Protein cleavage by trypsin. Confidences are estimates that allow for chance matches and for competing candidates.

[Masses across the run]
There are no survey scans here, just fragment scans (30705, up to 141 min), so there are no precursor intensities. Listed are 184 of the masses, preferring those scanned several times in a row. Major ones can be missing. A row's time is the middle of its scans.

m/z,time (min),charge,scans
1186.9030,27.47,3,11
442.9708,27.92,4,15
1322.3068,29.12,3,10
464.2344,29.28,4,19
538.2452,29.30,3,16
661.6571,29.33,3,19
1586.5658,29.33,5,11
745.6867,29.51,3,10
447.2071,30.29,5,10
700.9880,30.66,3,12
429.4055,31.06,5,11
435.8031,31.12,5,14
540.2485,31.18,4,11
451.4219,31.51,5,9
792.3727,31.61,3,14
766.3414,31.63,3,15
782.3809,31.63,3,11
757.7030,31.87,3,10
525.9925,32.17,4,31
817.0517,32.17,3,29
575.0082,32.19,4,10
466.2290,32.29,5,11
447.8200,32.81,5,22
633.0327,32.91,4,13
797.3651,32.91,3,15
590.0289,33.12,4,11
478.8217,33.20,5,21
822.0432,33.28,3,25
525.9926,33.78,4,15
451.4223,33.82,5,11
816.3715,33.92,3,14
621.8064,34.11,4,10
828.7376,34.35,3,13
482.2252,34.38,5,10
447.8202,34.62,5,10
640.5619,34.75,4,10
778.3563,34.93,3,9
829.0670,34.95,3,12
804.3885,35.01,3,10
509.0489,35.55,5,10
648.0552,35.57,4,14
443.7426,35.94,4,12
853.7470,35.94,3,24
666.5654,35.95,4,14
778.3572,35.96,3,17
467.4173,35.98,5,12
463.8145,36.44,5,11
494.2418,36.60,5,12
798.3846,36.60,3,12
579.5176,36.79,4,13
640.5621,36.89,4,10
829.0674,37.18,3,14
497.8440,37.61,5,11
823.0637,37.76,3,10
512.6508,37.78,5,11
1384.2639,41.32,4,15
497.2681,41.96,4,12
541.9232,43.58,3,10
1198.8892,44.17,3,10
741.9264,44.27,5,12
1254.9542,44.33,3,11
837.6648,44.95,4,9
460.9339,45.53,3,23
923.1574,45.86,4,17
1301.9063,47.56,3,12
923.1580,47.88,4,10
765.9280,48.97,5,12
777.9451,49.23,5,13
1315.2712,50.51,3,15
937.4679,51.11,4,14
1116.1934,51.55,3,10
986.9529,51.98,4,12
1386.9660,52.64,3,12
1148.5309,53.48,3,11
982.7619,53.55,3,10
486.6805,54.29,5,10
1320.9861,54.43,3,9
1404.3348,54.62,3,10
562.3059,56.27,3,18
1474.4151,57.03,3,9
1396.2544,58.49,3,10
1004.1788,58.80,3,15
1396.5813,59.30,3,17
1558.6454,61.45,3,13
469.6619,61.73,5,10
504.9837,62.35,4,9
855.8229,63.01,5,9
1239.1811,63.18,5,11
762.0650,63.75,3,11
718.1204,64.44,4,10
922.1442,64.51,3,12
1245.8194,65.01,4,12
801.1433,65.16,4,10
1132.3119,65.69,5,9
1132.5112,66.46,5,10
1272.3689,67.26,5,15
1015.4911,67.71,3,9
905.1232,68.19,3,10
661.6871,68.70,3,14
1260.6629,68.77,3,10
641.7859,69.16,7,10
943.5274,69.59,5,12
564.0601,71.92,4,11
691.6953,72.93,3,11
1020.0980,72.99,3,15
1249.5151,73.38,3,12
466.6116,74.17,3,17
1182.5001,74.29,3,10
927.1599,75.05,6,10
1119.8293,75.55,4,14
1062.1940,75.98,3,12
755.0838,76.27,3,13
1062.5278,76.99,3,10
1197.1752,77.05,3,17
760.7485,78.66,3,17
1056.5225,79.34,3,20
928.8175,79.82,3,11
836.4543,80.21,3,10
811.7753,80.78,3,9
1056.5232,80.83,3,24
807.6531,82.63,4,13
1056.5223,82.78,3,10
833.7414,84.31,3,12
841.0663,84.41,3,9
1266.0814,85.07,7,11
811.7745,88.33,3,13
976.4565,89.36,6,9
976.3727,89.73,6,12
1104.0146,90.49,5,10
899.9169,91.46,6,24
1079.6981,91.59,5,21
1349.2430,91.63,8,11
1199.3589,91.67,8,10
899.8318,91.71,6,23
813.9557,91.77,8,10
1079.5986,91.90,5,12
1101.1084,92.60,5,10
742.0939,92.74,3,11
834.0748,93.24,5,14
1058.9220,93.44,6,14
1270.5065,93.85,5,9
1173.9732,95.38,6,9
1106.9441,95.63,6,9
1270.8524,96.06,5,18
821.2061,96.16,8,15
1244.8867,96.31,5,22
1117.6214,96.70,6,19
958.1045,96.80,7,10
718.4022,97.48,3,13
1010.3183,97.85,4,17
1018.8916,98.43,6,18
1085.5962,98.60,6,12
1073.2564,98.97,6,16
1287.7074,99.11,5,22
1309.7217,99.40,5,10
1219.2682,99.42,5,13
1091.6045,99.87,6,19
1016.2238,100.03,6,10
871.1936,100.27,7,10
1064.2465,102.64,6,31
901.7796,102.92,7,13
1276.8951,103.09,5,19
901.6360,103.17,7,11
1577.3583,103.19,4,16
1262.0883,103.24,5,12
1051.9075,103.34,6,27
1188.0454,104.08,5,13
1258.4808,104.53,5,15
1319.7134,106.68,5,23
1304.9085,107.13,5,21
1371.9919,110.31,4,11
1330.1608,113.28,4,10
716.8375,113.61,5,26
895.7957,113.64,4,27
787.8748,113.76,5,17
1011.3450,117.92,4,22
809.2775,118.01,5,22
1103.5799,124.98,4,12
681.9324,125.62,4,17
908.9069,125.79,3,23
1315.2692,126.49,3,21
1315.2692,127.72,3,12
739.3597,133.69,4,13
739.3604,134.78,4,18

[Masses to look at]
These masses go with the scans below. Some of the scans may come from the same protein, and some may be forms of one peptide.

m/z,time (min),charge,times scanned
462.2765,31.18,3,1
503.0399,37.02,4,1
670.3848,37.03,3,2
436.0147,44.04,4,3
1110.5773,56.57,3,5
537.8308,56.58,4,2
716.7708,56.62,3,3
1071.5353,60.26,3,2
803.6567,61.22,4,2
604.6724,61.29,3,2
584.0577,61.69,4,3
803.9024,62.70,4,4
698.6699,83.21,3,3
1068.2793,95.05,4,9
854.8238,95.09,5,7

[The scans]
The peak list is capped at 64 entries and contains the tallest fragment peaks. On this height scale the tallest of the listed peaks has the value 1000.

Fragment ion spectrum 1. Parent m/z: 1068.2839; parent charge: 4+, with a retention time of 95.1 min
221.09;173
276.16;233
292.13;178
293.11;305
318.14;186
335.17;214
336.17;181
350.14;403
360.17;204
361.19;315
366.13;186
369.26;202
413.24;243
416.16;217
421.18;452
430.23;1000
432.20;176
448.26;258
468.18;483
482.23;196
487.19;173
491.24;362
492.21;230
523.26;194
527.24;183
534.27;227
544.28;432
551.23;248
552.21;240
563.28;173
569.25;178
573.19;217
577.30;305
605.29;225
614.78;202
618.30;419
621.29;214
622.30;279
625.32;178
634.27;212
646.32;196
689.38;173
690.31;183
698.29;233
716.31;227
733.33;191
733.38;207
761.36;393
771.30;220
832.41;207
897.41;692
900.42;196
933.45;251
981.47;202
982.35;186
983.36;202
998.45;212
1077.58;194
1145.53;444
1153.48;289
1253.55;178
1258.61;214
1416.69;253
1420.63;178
Interpretation: MKTVVFAYHDMGC(cam)LGIEALLAAGYEISAIFTHTDNPGEK
Posterior probability: 60%
Ion assignments: {"276.16": "y2 +EK", "430.23": "y4 +PG", "544.28": "y5 +N", "897.41": "y8 +HTD", "998.45": "y9 +T", "1145.53": "y10 +F", "1258.61": "y11 +I", "1416.69": "y13 +SA", "361.19": "b3 +MKT", "1077.58": "b9", "527.24": "y5-NH3", "621.29": "y11-NH3++", "689.38": "b6-NH3", "350.14": "int GYE", "413.24": "int LGIE", "416.16": "int YHD", "421.18": "int AGYE", "468.18": "int HTDN", "487.19": "int AYHD"}

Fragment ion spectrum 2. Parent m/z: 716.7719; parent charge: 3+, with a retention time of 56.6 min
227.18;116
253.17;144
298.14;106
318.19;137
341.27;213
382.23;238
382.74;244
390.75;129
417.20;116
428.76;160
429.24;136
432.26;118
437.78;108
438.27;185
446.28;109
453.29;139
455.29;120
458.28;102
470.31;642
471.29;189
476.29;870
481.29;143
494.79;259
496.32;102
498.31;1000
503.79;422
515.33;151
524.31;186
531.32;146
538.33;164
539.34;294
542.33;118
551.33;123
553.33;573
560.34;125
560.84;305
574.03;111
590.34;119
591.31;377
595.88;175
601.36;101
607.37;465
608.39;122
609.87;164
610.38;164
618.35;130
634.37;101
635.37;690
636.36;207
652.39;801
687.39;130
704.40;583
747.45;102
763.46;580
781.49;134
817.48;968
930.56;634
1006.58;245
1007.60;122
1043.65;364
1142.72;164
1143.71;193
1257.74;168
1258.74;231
Interpretation: RLVEHKKDVIILLDSITR
Posterior probability: 99%
Ion assignments: {"476.29": "y4", "591.31": "y5 +D", "704.40": "y6 +L", "817.48": "y7 +L", "930.56": "y8 +I", "1043.65": "y9 +I", "1142.72": "y10 +V", "1257.74": "y11 +D", "498.31": "b4", "635.37": "b5 +H", "318.19": "b5++", "763.46": "b6 +K", "382.23": "b6++", "446.28": "b7++ +K", "1006.58": "b8 +D", "503.79": "b8++", "553.33": "b9++ +V", "609.87": "b10++ +I", "458.28": "y4-H2O", "253.17": "b2-NH3", "494.79": "b8-H2O++", "601.36": "b10-NH3++", "341.27": "a3", "470.31": "a4", "607.37": "a5", "227.18": "int II", "417.20": "int DSIT", "429.24": "int LLDS", "455.29": "int ILLD", "471.29": "int KKDV", "610.38": "b10++ isotope", "1258.74": "y11 isotope"}

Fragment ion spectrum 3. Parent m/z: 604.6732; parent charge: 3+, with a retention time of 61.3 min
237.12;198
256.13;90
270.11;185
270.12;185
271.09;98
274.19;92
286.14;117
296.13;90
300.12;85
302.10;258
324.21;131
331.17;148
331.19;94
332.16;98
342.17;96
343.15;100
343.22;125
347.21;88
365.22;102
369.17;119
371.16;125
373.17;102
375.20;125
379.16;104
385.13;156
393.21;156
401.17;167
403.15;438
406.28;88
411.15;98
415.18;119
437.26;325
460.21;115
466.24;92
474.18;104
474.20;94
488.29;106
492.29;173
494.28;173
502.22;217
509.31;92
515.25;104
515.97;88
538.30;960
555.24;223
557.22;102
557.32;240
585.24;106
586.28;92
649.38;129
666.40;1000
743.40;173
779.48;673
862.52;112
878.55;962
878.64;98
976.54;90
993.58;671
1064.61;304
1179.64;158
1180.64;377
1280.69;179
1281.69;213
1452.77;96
Interpretation: IVFTATDADVIKTYVR
Posterior probability: 99%
Ion assignments: {"274.19": "y2 +VR", "437.26": "y3 +Y", "538.30": "y4 +T", "666.40": "y5 +K", "779.48": "y6 +I", "878.55": "y7 +V", "993.58": "y8 +D", "1064.61": "y9 +A", "1179.64": "y10 +D", "1280.69": "y11 +T", "1452.77": "y13 +TA", "649.38": "y5-NH3", "488.29": "y8-H2O++", "286.14": "int ADV", "302.10": "int DAD", "401.17": "int DADV", "403.15": "int TDAD", "492.29": "int KTYV", "1281.69": "y11 isotope"}

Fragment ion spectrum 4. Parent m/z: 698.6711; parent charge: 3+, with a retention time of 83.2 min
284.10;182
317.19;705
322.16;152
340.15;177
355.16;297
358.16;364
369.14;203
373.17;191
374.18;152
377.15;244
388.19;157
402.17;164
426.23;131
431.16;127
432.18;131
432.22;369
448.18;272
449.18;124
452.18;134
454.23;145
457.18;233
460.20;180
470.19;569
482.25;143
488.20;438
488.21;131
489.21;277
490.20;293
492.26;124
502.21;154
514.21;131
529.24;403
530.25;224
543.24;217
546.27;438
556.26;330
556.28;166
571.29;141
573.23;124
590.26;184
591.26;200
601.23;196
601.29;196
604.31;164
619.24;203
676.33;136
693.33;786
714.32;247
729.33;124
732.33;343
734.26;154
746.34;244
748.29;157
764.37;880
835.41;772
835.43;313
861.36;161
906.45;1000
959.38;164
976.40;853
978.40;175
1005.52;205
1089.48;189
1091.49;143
Interpretation: DDKEMLEDLVAAAFNDAAR
Posterior probability: 99%
Ion assignments: {"317.19": "y3 +AAR", "432.22": "y4 +D", "546.27": "y5 +N", "693.33": "y6 +F", "764.37": "y7 +A", "835.41": "y8 +A", "906.45": "y9 +A", "1005.52": "y10 +V", "488.20": "b4", "619.24": "b5 +M", "732.33": "b6 +L", "976.40": "b8 +ED", "1089.48": "b9 +L", "529.24": "y5-NH3", "470.19": "b4-H2O", "601.23": "b5-H2O", "714.32": "b6-H2O", "959.38": "b8-NH3", "460.20": "a4", "340.15": "int LED-H2O", "355.16": "int DKE-H2O", "358.16": "int LED", "373.17": "int DKE", "377.15": "int FND", "448.18": "int AFND"}

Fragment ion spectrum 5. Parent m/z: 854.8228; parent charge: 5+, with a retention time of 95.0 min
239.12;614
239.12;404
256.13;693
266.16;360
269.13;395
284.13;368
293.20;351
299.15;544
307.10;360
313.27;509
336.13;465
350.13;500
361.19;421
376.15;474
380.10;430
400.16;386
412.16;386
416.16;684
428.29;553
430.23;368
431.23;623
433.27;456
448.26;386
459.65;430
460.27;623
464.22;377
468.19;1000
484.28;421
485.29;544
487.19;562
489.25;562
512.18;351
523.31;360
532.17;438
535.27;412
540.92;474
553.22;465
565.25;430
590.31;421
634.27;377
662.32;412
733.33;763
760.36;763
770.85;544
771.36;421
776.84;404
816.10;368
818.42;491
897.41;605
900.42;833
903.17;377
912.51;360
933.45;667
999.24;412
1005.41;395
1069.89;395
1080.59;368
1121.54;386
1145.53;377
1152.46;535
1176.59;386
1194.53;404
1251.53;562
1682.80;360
Interpretation: MKTVVFAYHDMGC(cam)LGIEALLAAGYEISAIFTHTDNPGEK
Posterior probability: 60%
Ion assignments: {"430.23": "y4", "760.36": "y7 +TDN", "897.41": "y8 +H", "1145.53": "y10 +FT", "361.19": "b3 +MKT", "460.27": "b4 +V", "662.32": "b11++", "770.85": "b13++ +GC(cam)"}

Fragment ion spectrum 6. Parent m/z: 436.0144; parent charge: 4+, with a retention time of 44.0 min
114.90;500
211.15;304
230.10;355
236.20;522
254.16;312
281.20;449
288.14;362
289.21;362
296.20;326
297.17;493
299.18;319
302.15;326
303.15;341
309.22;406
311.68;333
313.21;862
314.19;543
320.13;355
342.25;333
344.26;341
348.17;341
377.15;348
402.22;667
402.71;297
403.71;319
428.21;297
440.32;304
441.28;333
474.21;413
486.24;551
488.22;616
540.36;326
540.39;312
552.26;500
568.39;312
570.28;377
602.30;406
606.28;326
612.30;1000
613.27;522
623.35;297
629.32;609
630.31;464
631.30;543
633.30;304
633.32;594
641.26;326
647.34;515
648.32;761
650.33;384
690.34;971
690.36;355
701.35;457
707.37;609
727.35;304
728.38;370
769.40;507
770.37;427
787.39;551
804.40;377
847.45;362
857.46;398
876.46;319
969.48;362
Interpretation: GIVKVAAVKAPGFGDRR
Posterior probability: 90%
Ion assignments: {"650.33": "y5", "707.37": "y6 +G", "804.40": "y7 +P", "402.71": "y7++", "568.39": "b6", "313.21": "b10+++", "314.19": "y2-NH3", "486.24": "y4-NH3", "633.30": "y5-NH3", "690.34": "y6-NH3", "787.39": "y7-NH3", "302.15": "int PGF", "377.15": "int GFGD", "440.32": "int IVKV"}

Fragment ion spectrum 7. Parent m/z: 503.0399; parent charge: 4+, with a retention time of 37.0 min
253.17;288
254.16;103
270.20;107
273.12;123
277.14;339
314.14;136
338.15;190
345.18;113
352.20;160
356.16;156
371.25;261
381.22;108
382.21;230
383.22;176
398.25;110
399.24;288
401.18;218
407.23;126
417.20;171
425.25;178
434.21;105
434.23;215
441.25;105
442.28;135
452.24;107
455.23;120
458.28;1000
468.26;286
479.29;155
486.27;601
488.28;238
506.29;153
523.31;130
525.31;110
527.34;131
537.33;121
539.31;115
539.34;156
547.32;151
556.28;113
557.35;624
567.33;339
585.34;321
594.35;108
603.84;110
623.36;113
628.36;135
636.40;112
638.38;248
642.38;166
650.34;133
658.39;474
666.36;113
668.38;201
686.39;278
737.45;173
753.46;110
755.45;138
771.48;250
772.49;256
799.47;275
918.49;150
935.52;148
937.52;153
Interpretation: IRESVTIHRGTVQGGGLTK
Posterior probability: 90%
Ion assignments: {"270.20": "b2 +IR", "399.24": "b3 +E", "486.27": "b4 +S", "585.34": "b5 +V", "686.39": "b6 +T", "799.47": "b7 +I", "253.17": "b2-NH3", "382.21": "b3-NH3", "468.26": "b4-H2O", "567.33": "b5-H2O", "668.38": "b6-H2O", "371.25": "a3", "458.28": "a4", "557.35": "a5", "658.39": "a6", "771.48": "a7", "352.20": "int TIH"}

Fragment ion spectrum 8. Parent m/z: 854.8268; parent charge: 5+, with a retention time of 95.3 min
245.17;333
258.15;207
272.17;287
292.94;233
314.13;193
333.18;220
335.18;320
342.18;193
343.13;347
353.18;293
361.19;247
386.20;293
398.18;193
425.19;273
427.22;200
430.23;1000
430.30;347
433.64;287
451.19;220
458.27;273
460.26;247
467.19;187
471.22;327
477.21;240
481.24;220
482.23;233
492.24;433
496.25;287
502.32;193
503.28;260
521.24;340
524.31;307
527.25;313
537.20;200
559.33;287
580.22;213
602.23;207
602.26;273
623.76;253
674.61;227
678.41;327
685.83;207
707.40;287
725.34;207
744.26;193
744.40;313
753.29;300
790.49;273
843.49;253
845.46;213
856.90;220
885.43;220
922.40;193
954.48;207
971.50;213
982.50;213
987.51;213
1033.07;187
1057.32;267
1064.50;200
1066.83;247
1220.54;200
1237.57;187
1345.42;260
Interpretation: MKTVVFAYHDMGC(cam)LGIEALLAAGYEISAIFTHTDNPGEK
Posterior probability: 60%
Ion assignments: {"430.23": "y4", "361.19": "b3 +MKT", "460.26": "b4 +V", "559.33": "b5 +V", "258.15": "y2-H2O", "527.25": "y5-NH3"}

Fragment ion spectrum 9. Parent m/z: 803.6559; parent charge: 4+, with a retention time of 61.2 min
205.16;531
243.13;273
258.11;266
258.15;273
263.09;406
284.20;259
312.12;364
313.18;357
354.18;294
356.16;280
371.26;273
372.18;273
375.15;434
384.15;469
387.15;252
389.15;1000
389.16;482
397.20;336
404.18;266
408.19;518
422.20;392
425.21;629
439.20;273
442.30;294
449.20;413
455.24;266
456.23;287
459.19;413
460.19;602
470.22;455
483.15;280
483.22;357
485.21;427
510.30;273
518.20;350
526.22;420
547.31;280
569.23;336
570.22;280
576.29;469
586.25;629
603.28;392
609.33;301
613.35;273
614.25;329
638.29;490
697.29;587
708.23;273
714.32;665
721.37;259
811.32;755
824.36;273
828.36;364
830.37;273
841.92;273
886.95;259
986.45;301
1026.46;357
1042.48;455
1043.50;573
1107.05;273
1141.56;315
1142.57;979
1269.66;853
Interpretation: MQEEIAQLEVTGESGAGLVKVTINGAHNC(cam)R
Posterior probability: 90%
Ion assignments: {"449.20": "y3 +NC(cam)R", "586.25": "y4 +H", "714.32": "y6 +GA", "828.36": "y7 +N", "1042.48": "y9 +TI", "1141.56": "y10 +V", "1269.66": "y11 +K", "389.15": "b3 +MQE", "518.20": "b4 +E", "830.37": "b7 +IAQ", "569.23": "y4-NH3", "697.29": "y6-NH3", "811.32": "y7-NH3", "614.25": "b5-NH3", "258.15": "int VTG", "372.18": "int EEI", "375.15": "int TGES", "387.15": "int QEE"}

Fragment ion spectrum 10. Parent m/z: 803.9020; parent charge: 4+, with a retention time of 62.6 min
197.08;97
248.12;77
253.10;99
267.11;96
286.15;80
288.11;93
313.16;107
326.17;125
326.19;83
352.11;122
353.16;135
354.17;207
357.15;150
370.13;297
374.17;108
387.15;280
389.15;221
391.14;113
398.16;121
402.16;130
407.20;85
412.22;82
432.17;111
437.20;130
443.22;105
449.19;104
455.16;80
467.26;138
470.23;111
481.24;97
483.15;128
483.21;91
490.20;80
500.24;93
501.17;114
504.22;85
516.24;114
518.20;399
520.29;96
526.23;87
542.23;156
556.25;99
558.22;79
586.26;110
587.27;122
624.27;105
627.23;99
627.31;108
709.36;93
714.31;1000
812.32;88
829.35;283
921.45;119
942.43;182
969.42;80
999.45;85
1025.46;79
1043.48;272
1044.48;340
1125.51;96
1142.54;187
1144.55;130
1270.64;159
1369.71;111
Relative to scan 9, the neutral mass is about 0.98 Da heavier. Shared peaks include that scan's b3, b4, y3, y4 and y6. Moved by the same mass: scan 9's y7 to 829.35, y9 to 1043.48, y10 to 1142.54, y11 to 1270.64.
Interpretation: MQEEIAQLEVTGESGAGLVKVTIN(deam)GAHNC(cam)R
Posterior probability: 90%
Ion assignments: {"449.19": "y3 +NC(cam)R", "586.26": "y4 +H", "714.31": "y6 +GA", "829.35": "y7 +N(deam)", "942.43": "y8 +I", "1043.48": "y9 +T", "1142.54": "y10 +V", "1270.64": "y11 +K", "1369.71": "y12 +V", "389.15": "b3 +MQE", "518.20": "b4 +E", "432.17": "y3-NH3", "812.32": "y7-NH3", "1025.46": "y9-H2O", "1125.51": "y10-NH3", "627.31": "y11-NH3++", "501.17": "b4-NH3", "490.20": "a4", "387.15": "int QEE", "443.22": "int EEIA", "500.24": "int QEEI", "1044.48": "y9 isotope"}

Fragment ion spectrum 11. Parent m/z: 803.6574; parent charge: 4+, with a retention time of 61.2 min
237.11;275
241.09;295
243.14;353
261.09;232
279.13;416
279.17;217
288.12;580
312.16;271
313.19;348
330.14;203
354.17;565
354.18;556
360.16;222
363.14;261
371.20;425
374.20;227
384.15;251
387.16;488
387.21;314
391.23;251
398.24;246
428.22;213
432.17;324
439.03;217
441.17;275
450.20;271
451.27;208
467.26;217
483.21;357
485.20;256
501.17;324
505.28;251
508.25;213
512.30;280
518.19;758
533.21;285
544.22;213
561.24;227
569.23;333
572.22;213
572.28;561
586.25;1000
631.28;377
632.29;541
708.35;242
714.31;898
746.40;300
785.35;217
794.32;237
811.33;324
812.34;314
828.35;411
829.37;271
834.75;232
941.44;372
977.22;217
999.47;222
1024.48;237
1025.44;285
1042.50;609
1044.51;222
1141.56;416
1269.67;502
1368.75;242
The same precursor as scan 9 and at about the same time. Shared peaks include that scan's b4, y4, y6, y9, y10 and y11.
Interpretation: MQEEIAQLEVTGESGAGLVKVTINGAHNC(cam)R
Posterior probability: 90%
Ion assignments: {"586.25": "y4", "714.31": "y6 +GA", "941.44": "y8 +IN", "1042.50": "y9 +T", "1141.56": "y10 +V", "1269.67": "y11 +K", "518.19": "b4", "631.28": "b5 +I", "432.17": "y3-NH3", "569.23": "y4-NH3", "811.33": "y7-NH3", "1024.48": "y9-H2O", "501.17": "b4-NH3", "288.12": "int TGE", "313.19": "int IAQ", "371.20": "int QLE", "387.16": "int QEE"}

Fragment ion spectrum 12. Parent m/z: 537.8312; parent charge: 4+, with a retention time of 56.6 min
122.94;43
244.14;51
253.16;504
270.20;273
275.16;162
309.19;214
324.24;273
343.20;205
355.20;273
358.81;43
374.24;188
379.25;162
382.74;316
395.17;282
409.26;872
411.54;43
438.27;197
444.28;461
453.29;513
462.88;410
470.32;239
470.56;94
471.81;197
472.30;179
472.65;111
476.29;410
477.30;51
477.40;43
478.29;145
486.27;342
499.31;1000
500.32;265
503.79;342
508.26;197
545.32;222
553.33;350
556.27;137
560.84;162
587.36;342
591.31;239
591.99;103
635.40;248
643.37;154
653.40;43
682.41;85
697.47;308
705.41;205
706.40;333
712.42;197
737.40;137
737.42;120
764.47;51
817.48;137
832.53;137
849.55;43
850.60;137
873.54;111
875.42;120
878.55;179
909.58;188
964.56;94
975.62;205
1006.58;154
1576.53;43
Same neutral mass as scan 2, in a different charge state and at about the same time. The peaks in common include that scan's b8, b8++, b9++, y4, y5 and y7.
Interpretation: RLVEHKKDVIILLDSITR
Posterior probability: 90%
Ion assignments: {"476.29": "y4", "591.31": "y5 +D", "817.48": "y7 +LL", "270.20": "b2 +RL", "1006.58": "b8", "503.79": "b8++", "553.33": "b9++ +V", "587.36": "b15+++", "253.16": "b2-NH3", "873.54": "b7-H2O", "343.20": "int KDV"}

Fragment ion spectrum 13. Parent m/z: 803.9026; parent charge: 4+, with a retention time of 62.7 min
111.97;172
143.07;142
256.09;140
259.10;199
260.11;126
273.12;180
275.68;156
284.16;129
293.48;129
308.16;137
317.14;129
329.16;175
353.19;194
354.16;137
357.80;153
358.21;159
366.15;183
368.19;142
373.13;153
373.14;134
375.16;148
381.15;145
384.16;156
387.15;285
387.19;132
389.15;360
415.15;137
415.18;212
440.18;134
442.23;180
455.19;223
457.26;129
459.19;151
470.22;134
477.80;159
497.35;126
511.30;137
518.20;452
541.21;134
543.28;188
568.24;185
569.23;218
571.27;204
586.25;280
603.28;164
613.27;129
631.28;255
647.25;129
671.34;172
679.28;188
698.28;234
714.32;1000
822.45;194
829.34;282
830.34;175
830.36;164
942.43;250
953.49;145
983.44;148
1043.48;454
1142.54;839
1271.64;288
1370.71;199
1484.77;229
The same precursor as scan 10 and at about the same time. The peaks in common include that scan's b3, b4, y4, y6, y7, y8, y9 and y10.
Interpretation: MQEEIAQLEVTGESGAGLVKVTIN(deam)GAHNC(cam)R
Posterior probability: 90%
Ion assignments: {"586.25": "y4", "714.32": "y6 +GA", "829.34": "y7 +N(deam)", "415.18": "y7++", "942.43": "y8 +I", "1043.48": "y9 +T", "1142.54": "y10 +V", "260.11": "b2 +MQ", "389.15": "b3 +E", "518.20": "b4 +E", "631.28": "b5 +I", "830.36": "b7 +AQ", "568.24": "y4-H2O", "569.23": "y4-NH3", "613.27": "b5-H2O", "603.28": "a5", "387.15": "int QEE", "442.23": "int EIAQ"}

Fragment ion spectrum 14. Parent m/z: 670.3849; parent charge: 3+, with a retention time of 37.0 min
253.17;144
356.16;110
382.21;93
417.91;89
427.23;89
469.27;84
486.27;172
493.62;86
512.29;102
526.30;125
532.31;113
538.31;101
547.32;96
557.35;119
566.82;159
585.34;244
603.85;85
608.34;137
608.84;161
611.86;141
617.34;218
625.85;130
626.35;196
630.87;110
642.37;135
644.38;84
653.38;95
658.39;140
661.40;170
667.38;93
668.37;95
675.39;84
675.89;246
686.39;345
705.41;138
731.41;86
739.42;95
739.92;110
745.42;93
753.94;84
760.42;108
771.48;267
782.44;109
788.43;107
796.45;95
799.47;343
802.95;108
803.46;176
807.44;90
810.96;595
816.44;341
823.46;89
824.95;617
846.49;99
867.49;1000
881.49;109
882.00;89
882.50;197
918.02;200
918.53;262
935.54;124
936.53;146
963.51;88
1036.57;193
The same neutral mass as scan 7, at another charge and at about the same time. Shared peaks include that scan's b4, b5, b6 and b7.
Interpretation: IRESVTIHRGTVQGGGLTK
Posterior probability: 99%
Ion assignments: {"532.31": "y6", "486.27": "b4", "585.34": "b5 +V", "686.39": "b6 +T", "799.47": "b7 +I", "936.53": "b8 +H", "625.85": "b11++ +RGT", "675.39": "b12++ +V", "739.42": "b13++ +Q", "796.45": "b15++ +GG", "824.95": "b16++ +G", "881.49": "b17++ +L", "642.37": "y7-H2O", "653.38": "y13-H2O++", "753.94": "y15-NH3++", "253.17": "b2-NH3", "382.21": "b3-NH3", "668.37": "b6-H2O", "782.44": "b7-NH3", "918.53": "b8-H2O", "538.31": "b9-NH3++", "566.82": "b10-NH3++", "617.34": "b11-NH3++", "816.44": "b16-NH3++", "557.35": "a5", "771.48": "a7", "626.35": "b11++ isotope", "739.92": "b13++ isotope"}

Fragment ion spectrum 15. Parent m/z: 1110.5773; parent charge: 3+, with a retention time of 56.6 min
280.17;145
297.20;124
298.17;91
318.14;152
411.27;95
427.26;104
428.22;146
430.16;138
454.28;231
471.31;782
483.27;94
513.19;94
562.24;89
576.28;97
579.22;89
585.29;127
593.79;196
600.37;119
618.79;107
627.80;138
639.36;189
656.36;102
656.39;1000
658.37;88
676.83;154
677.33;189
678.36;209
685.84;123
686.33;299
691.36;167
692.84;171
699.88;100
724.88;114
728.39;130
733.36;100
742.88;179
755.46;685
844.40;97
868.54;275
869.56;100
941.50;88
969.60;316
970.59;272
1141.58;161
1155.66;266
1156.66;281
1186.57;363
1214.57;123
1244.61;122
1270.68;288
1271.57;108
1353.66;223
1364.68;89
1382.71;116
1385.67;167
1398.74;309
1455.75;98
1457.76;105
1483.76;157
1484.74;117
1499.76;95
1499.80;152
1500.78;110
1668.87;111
Interpretation: VLENAEGDRTTPSIIAYTQDGETLVGQPAKR
Posterior probability: 90%
Ion assignments: {"471.31": "y4", "656.39": "y6 +GQ", "755.46": "y7 +V", "868.54": "y8 +L", "969.60": "y9 +T", "1155.66": "y11 +GE", "1270.68": "y12 +D", "1398.74": "y13 +Q", "699.88": "y13++", "1499.80": "y14 +T", "1186.57": "b11", "593.79": "b11++", "685.84": "b13++ +PS", "1483.76": "b14 +I", "454.28": "y4-NH3", "639.36": "y6-NH3", "691.36": "y13-NH3++", "676.83": "b13-H2O++", "1455.75": "a14", "428.22": "int LENA", "430.16": "int QDGE", "677.33": "b13-H2O++ isotope", "1156.66": "y11 isotope"}

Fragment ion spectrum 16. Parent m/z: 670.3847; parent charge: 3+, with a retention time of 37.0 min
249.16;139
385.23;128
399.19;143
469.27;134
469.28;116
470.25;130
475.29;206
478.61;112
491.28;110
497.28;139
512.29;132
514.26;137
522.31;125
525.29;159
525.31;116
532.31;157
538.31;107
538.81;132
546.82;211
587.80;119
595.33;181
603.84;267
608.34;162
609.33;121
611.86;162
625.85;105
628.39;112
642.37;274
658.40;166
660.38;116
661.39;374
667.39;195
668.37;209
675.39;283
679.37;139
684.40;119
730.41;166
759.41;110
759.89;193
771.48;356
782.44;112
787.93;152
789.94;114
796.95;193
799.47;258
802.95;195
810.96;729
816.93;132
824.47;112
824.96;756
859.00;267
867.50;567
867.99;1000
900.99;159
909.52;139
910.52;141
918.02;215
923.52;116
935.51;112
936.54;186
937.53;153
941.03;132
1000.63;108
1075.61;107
The same precursor as scan 14 and at about the same time. The peaks in common include scan 14's b7, b8, b11++, b12++, b16++ and y6.
Interpretation: IRESVTIHRGTVQGGGLTK
Posterior probability: 90%
Ion assignments: {"475.29": "y5", "532.31": "y6 +G", "660.38": "y7 +Q", "799.47": "b7", "936.54": "b8 +H", "546.82": "b9++ +R", "625.85": "b11++ +GT", "675.39": "b12++ +V", "824.96": "b16++", "642.37": "y7-H2O", "796.95": "y16-H2O++", "668.37": "b6-H2O", "782.44": "b7-NH3", "1075.61": "b9-NH3", "538.31": "b9-NH3++", "730.41": "b13-H2O++", "759.41": "b14-NH3++", "787.93": "b15-NH3++", "923.52": "b18-NH3++", "771.48": "a7", "538.81": "b9-NH3++ isotope"}

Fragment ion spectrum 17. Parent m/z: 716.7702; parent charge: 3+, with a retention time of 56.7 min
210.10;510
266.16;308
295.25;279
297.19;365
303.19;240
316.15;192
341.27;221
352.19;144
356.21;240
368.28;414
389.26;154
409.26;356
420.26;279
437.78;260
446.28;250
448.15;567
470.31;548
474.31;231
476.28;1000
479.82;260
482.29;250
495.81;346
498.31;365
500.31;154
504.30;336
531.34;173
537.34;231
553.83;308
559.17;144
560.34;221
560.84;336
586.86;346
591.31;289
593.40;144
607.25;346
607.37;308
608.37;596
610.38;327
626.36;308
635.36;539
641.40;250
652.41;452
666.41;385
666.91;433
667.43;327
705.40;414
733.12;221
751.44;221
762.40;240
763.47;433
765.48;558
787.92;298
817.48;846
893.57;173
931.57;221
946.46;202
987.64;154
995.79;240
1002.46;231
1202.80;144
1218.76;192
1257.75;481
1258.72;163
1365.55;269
The same precursor as scan 2 and at about the same time. Shared peaks include that scan's b4, b5, b6, b7++, y4, y5, y7 and y11.
Interpretation: RLVEHKKDVIILLDSITR
Posterior probability: 90%
Ion assignments: {"389.26": "y3 +ITR", "476.28": "y4 +S", "591.31": "y5 +D", "817.48": "y7 +LL", "1257.75": "y11", "498.31": "b4", "635.36": "b5 +H", "763.47": "b6 +K", "446.28": "b7++ +K", "666.41": "b11++", "341.27": "a3", "607.37": "a5", "316.15": "int LDS", "666.91": "b11++ isotope"}

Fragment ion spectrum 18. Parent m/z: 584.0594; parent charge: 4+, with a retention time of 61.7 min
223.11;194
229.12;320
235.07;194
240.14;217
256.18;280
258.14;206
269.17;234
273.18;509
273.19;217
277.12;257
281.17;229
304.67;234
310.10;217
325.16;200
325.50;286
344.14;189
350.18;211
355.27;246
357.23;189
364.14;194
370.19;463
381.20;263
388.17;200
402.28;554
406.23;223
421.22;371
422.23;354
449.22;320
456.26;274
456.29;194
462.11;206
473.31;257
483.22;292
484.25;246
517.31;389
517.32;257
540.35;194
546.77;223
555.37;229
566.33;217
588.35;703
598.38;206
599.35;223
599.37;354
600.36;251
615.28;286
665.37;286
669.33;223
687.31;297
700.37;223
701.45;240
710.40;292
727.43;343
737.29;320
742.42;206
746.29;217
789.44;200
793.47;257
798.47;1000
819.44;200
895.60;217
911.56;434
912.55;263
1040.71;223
Interpretation: MLVEEDPGFFEKLAQAQKPR
Posterior probability: 60%
Ion assignments: {"599.37": "y5", "727.43": "y6 +Q", "798.47": "y7 +A", "911.56": "y8 +L", "710.40": "y6-NH3"}

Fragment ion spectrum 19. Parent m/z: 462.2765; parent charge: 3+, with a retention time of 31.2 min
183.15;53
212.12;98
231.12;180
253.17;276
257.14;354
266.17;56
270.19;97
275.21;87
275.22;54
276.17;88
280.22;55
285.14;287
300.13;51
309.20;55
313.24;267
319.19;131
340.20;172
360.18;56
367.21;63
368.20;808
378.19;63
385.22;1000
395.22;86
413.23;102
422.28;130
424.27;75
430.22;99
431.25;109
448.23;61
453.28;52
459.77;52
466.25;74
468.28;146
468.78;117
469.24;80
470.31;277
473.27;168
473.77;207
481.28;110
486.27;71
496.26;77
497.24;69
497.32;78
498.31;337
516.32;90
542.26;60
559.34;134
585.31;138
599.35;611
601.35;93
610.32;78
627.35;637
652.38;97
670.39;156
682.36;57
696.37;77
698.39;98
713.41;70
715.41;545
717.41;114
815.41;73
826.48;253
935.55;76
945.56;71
Interpretation: IRDLEAKHFKK
Posterior probability: 99%
Ion assignments: {"275.21": "y2 +KK", "422.28": "y3 +F", "559.34": "y4 +H", "270.19": "b2 +IR", "385.22": "b3 +D", "498.31": "b4 +L", "627.35": "b5 +E", "698.39": "b6 +A", "826.48": "b7 +K", "253.17": "b2-NH3", "367.21": "b3-H2O", "368.20": "b3-NH3", "481.28": "b4-NH3", "610.32": "b5-NH3", "473.27": "b8-H2O++", "470.31": "a4", "599.35": "a5", "670.39": "a6", "257.14": "int HF-CO", "285.14": "int HF"}

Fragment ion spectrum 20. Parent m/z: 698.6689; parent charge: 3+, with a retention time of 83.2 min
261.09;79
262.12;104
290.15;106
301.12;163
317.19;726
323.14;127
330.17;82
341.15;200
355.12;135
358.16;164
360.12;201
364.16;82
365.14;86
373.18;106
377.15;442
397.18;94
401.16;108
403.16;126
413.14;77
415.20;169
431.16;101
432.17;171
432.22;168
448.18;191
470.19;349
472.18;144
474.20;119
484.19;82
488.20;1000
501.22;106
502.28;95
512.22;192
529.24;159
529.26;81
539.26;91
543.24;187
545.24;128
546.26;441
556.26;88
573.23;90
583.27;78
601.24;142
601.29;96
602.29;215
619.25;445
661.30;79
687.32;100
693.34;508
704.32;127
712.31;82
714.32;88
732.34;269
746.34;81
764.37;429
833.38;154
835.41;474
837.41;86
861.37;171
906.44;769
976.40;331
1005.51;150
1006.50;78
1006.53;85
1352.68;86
The same precursor as scan 4 and at about the same time. Shared peaks include scan 4's y3, y4, y5, y6, y7, y8, y9 and y10.
Interpretation: DDKEMLEDLVAAAFNDAAR
Posterior probability: 99%
Ion assignments: {"317.19": "y3 +AAR", "432.22": "y4 +D", "546.26": "y5 +N", "693.34": "y6 +F", "764.37": "y7 +A", "835.41": "y8 +A", "906.44": "y9 +A", "1005.51": "y10 +V", "488.20": "b4", "619.25": "b5 +M", "861.37": "b7 +LE", "976.40": "b8 +D", "415.20": "y4-NH3", "341.15": "b3-H2O", "470.19": "b4-H2O", "301.12": "b5-H2O++", "714.32": "b6-H2O", "833.38": "a7", "261.09": "int EM", "262.12": "int FN", "290.15": "int AAF", "358.16": "int LED", "377.15": "int FND", "448.18": "int AFND"}

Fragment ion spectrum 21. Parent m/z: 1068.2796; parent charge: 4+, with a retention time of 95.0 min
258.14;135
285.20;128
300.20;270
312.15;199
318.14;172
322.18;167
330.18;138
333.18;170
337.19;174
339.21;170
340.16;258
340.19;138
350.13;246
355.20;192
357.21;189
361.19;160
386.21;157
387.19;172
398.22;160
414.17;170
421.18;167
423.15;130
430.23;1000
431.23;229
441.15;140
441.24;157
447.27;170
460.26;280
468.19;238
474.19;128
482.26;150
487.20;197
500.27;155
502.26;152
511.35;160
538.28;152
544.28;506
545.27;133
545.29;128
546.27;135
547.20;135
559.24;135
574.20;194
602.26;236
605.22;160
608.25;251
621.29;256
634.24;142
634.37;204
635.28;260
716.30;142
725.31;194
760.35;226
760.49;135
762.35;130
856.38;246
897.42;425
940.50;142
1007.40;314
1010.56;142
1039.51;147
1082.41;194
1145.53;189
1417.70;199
Interpretation: MKTVVFAYHDMGC(cam)LGIEALLAAGYEISAIFTHTDNPGEK
Posterior probability: 60%
Ion assignments: {"333.18": "y3 +GEK", "430.23": "y4 +P", "544.28": "y5 +N", "760.35": "y7 +TD", "897.42": "y8 +H", "1145.53": "y10 +FT", "361.19": "b3 +MKT", "460.26": "b4 +V", "940.50": "b8", "258.14": "y2-H2O", "621.29": "y11-NH3++", "340.16": "int THT", "441.15": "int HDMG", "447.27": "int TVVF", "547.20": "int YHDM"}

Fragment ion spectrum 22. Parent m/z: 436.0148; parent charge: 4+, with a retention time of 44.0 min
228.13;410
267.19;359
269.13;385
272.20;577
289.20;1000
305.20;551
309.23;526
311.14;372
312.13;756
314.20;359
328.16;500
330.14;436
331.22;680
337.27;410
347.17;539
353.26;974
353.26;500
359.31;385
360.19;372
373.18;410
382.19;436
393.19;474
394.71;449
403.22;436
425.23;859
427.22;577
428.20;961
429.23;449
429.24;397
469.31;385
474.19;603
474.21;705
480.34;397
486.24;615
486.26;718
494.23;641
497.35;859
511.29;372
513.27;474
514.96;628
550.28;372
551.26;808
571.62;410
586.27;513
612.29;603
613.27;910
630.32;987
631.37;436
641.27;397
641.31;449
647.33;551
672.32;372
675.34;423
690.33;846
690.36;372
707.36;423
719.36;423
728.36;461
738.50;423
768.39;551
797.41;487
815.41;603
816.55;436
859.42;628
Interpretation: GIVKVAAVKAPGFGDRR
Posterior probability: 90%
Ion assignments: {"331.22": "y2 +RR", "707.36": "y6", "497.35": "b5", "738.50": "b8 +AAV", "469.31": "b10++ +KA", "429.23": "y3-NH3", "486.24": "y4-NH3", "690.33": "y6-NH3"}

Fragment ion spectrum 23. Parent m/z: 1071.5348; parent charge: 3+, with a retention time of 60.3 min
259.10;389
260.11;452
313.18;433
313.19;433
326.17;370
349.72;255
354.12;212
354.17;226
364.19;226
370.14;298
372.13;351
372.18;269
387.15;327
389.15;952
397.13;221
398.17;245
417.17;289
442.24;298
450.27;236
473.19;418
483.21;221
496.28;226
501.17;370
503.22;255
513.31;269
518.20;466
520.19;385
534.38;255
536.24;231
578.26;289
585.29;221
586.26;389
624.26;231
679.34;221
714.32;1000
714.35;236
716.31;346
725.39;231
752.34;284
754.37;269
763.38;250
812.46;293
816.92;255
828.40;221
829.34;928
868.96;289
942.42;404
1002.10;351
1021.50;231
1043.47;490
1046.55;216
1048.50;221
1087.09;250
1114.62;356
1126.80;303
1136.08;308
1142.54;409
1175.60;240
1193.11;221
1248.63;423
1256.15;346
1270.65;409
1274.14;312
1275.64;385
Same neutral mass as scan 13, in a different charge state, but 2 min earlier. The peaks in common include that scan's b3, b4, y4, y6, y7, y8, y9 and y10.
Interpretation: MQEEIAQLEVTGESGAGLVKVTIN(deam)GAHNC(cam)R
Posterior probability: 90%
Ion assignments: {"586.26": "y4", "714.32": "y6 +GA", "829.34": "y7 +N(deam)", "942.42": "y8 +I", "1043.47": "y9 +T", "1142.54": "y10 +V", "1270.65": "y11 +K", "1021.50": "y20++", "1256.15": "y24++", "260.11": "b2 +MQ", "389.15": "b3 +E", "518.20": "b4 +E", "1136.08": "b22++", "868.96": "y17-H2O++", "372.13": "b3-NH3", "501.17": "b4-NH3", "313.19": "int IAQ"}

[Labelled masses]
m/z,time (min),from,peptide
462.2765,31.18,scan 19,IRDLEAKHFKK
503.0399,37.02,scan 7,IRESVTIHRGTVQGGGLTK
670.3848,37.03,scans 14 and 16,IRESVTIHRGTVQGGGLTK
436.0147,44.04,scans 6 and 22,GIVKVAAVKAPGFGDRR
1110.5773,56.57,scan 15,VLENAEGDRTTPSIIAYTQDGETLVGQPAKR
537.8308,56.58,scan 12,RLVEHKKDVIILLDSITR
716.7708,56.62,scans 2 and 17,RLVEHKKDVIILLDSITR
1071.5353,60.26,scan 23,MQEEIAQLEVTGESGAGLVKVTIN(deam)GAHNC(cam)R
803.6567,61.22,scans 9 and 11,MQEEIAQLEVTGESGAGLVKVTINGAHNC(cam)R
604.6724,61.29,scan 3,IVFTATDADVIKTYVR
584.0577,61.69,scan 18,MLVEEDPGFFEKLAQAQKPR (uncertain)
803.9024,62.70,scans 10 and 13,MQEEIAQLEVTGESGAGLVKVTIN(deam)GAHNC(cam)R
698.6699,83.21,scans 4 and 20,DDKEMLEDLVAAAFNDAAR
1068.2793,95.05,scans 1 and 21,MKTVVFAYHDMGC(cam)LGIEALLAAGYEISAIFTHTDNPGEK (uncertain)
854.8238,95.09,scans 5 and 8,MKTVVFAYHDMGC(cam)LGIEALLAAGYEISAIFTHTDNPGEK (uncertain)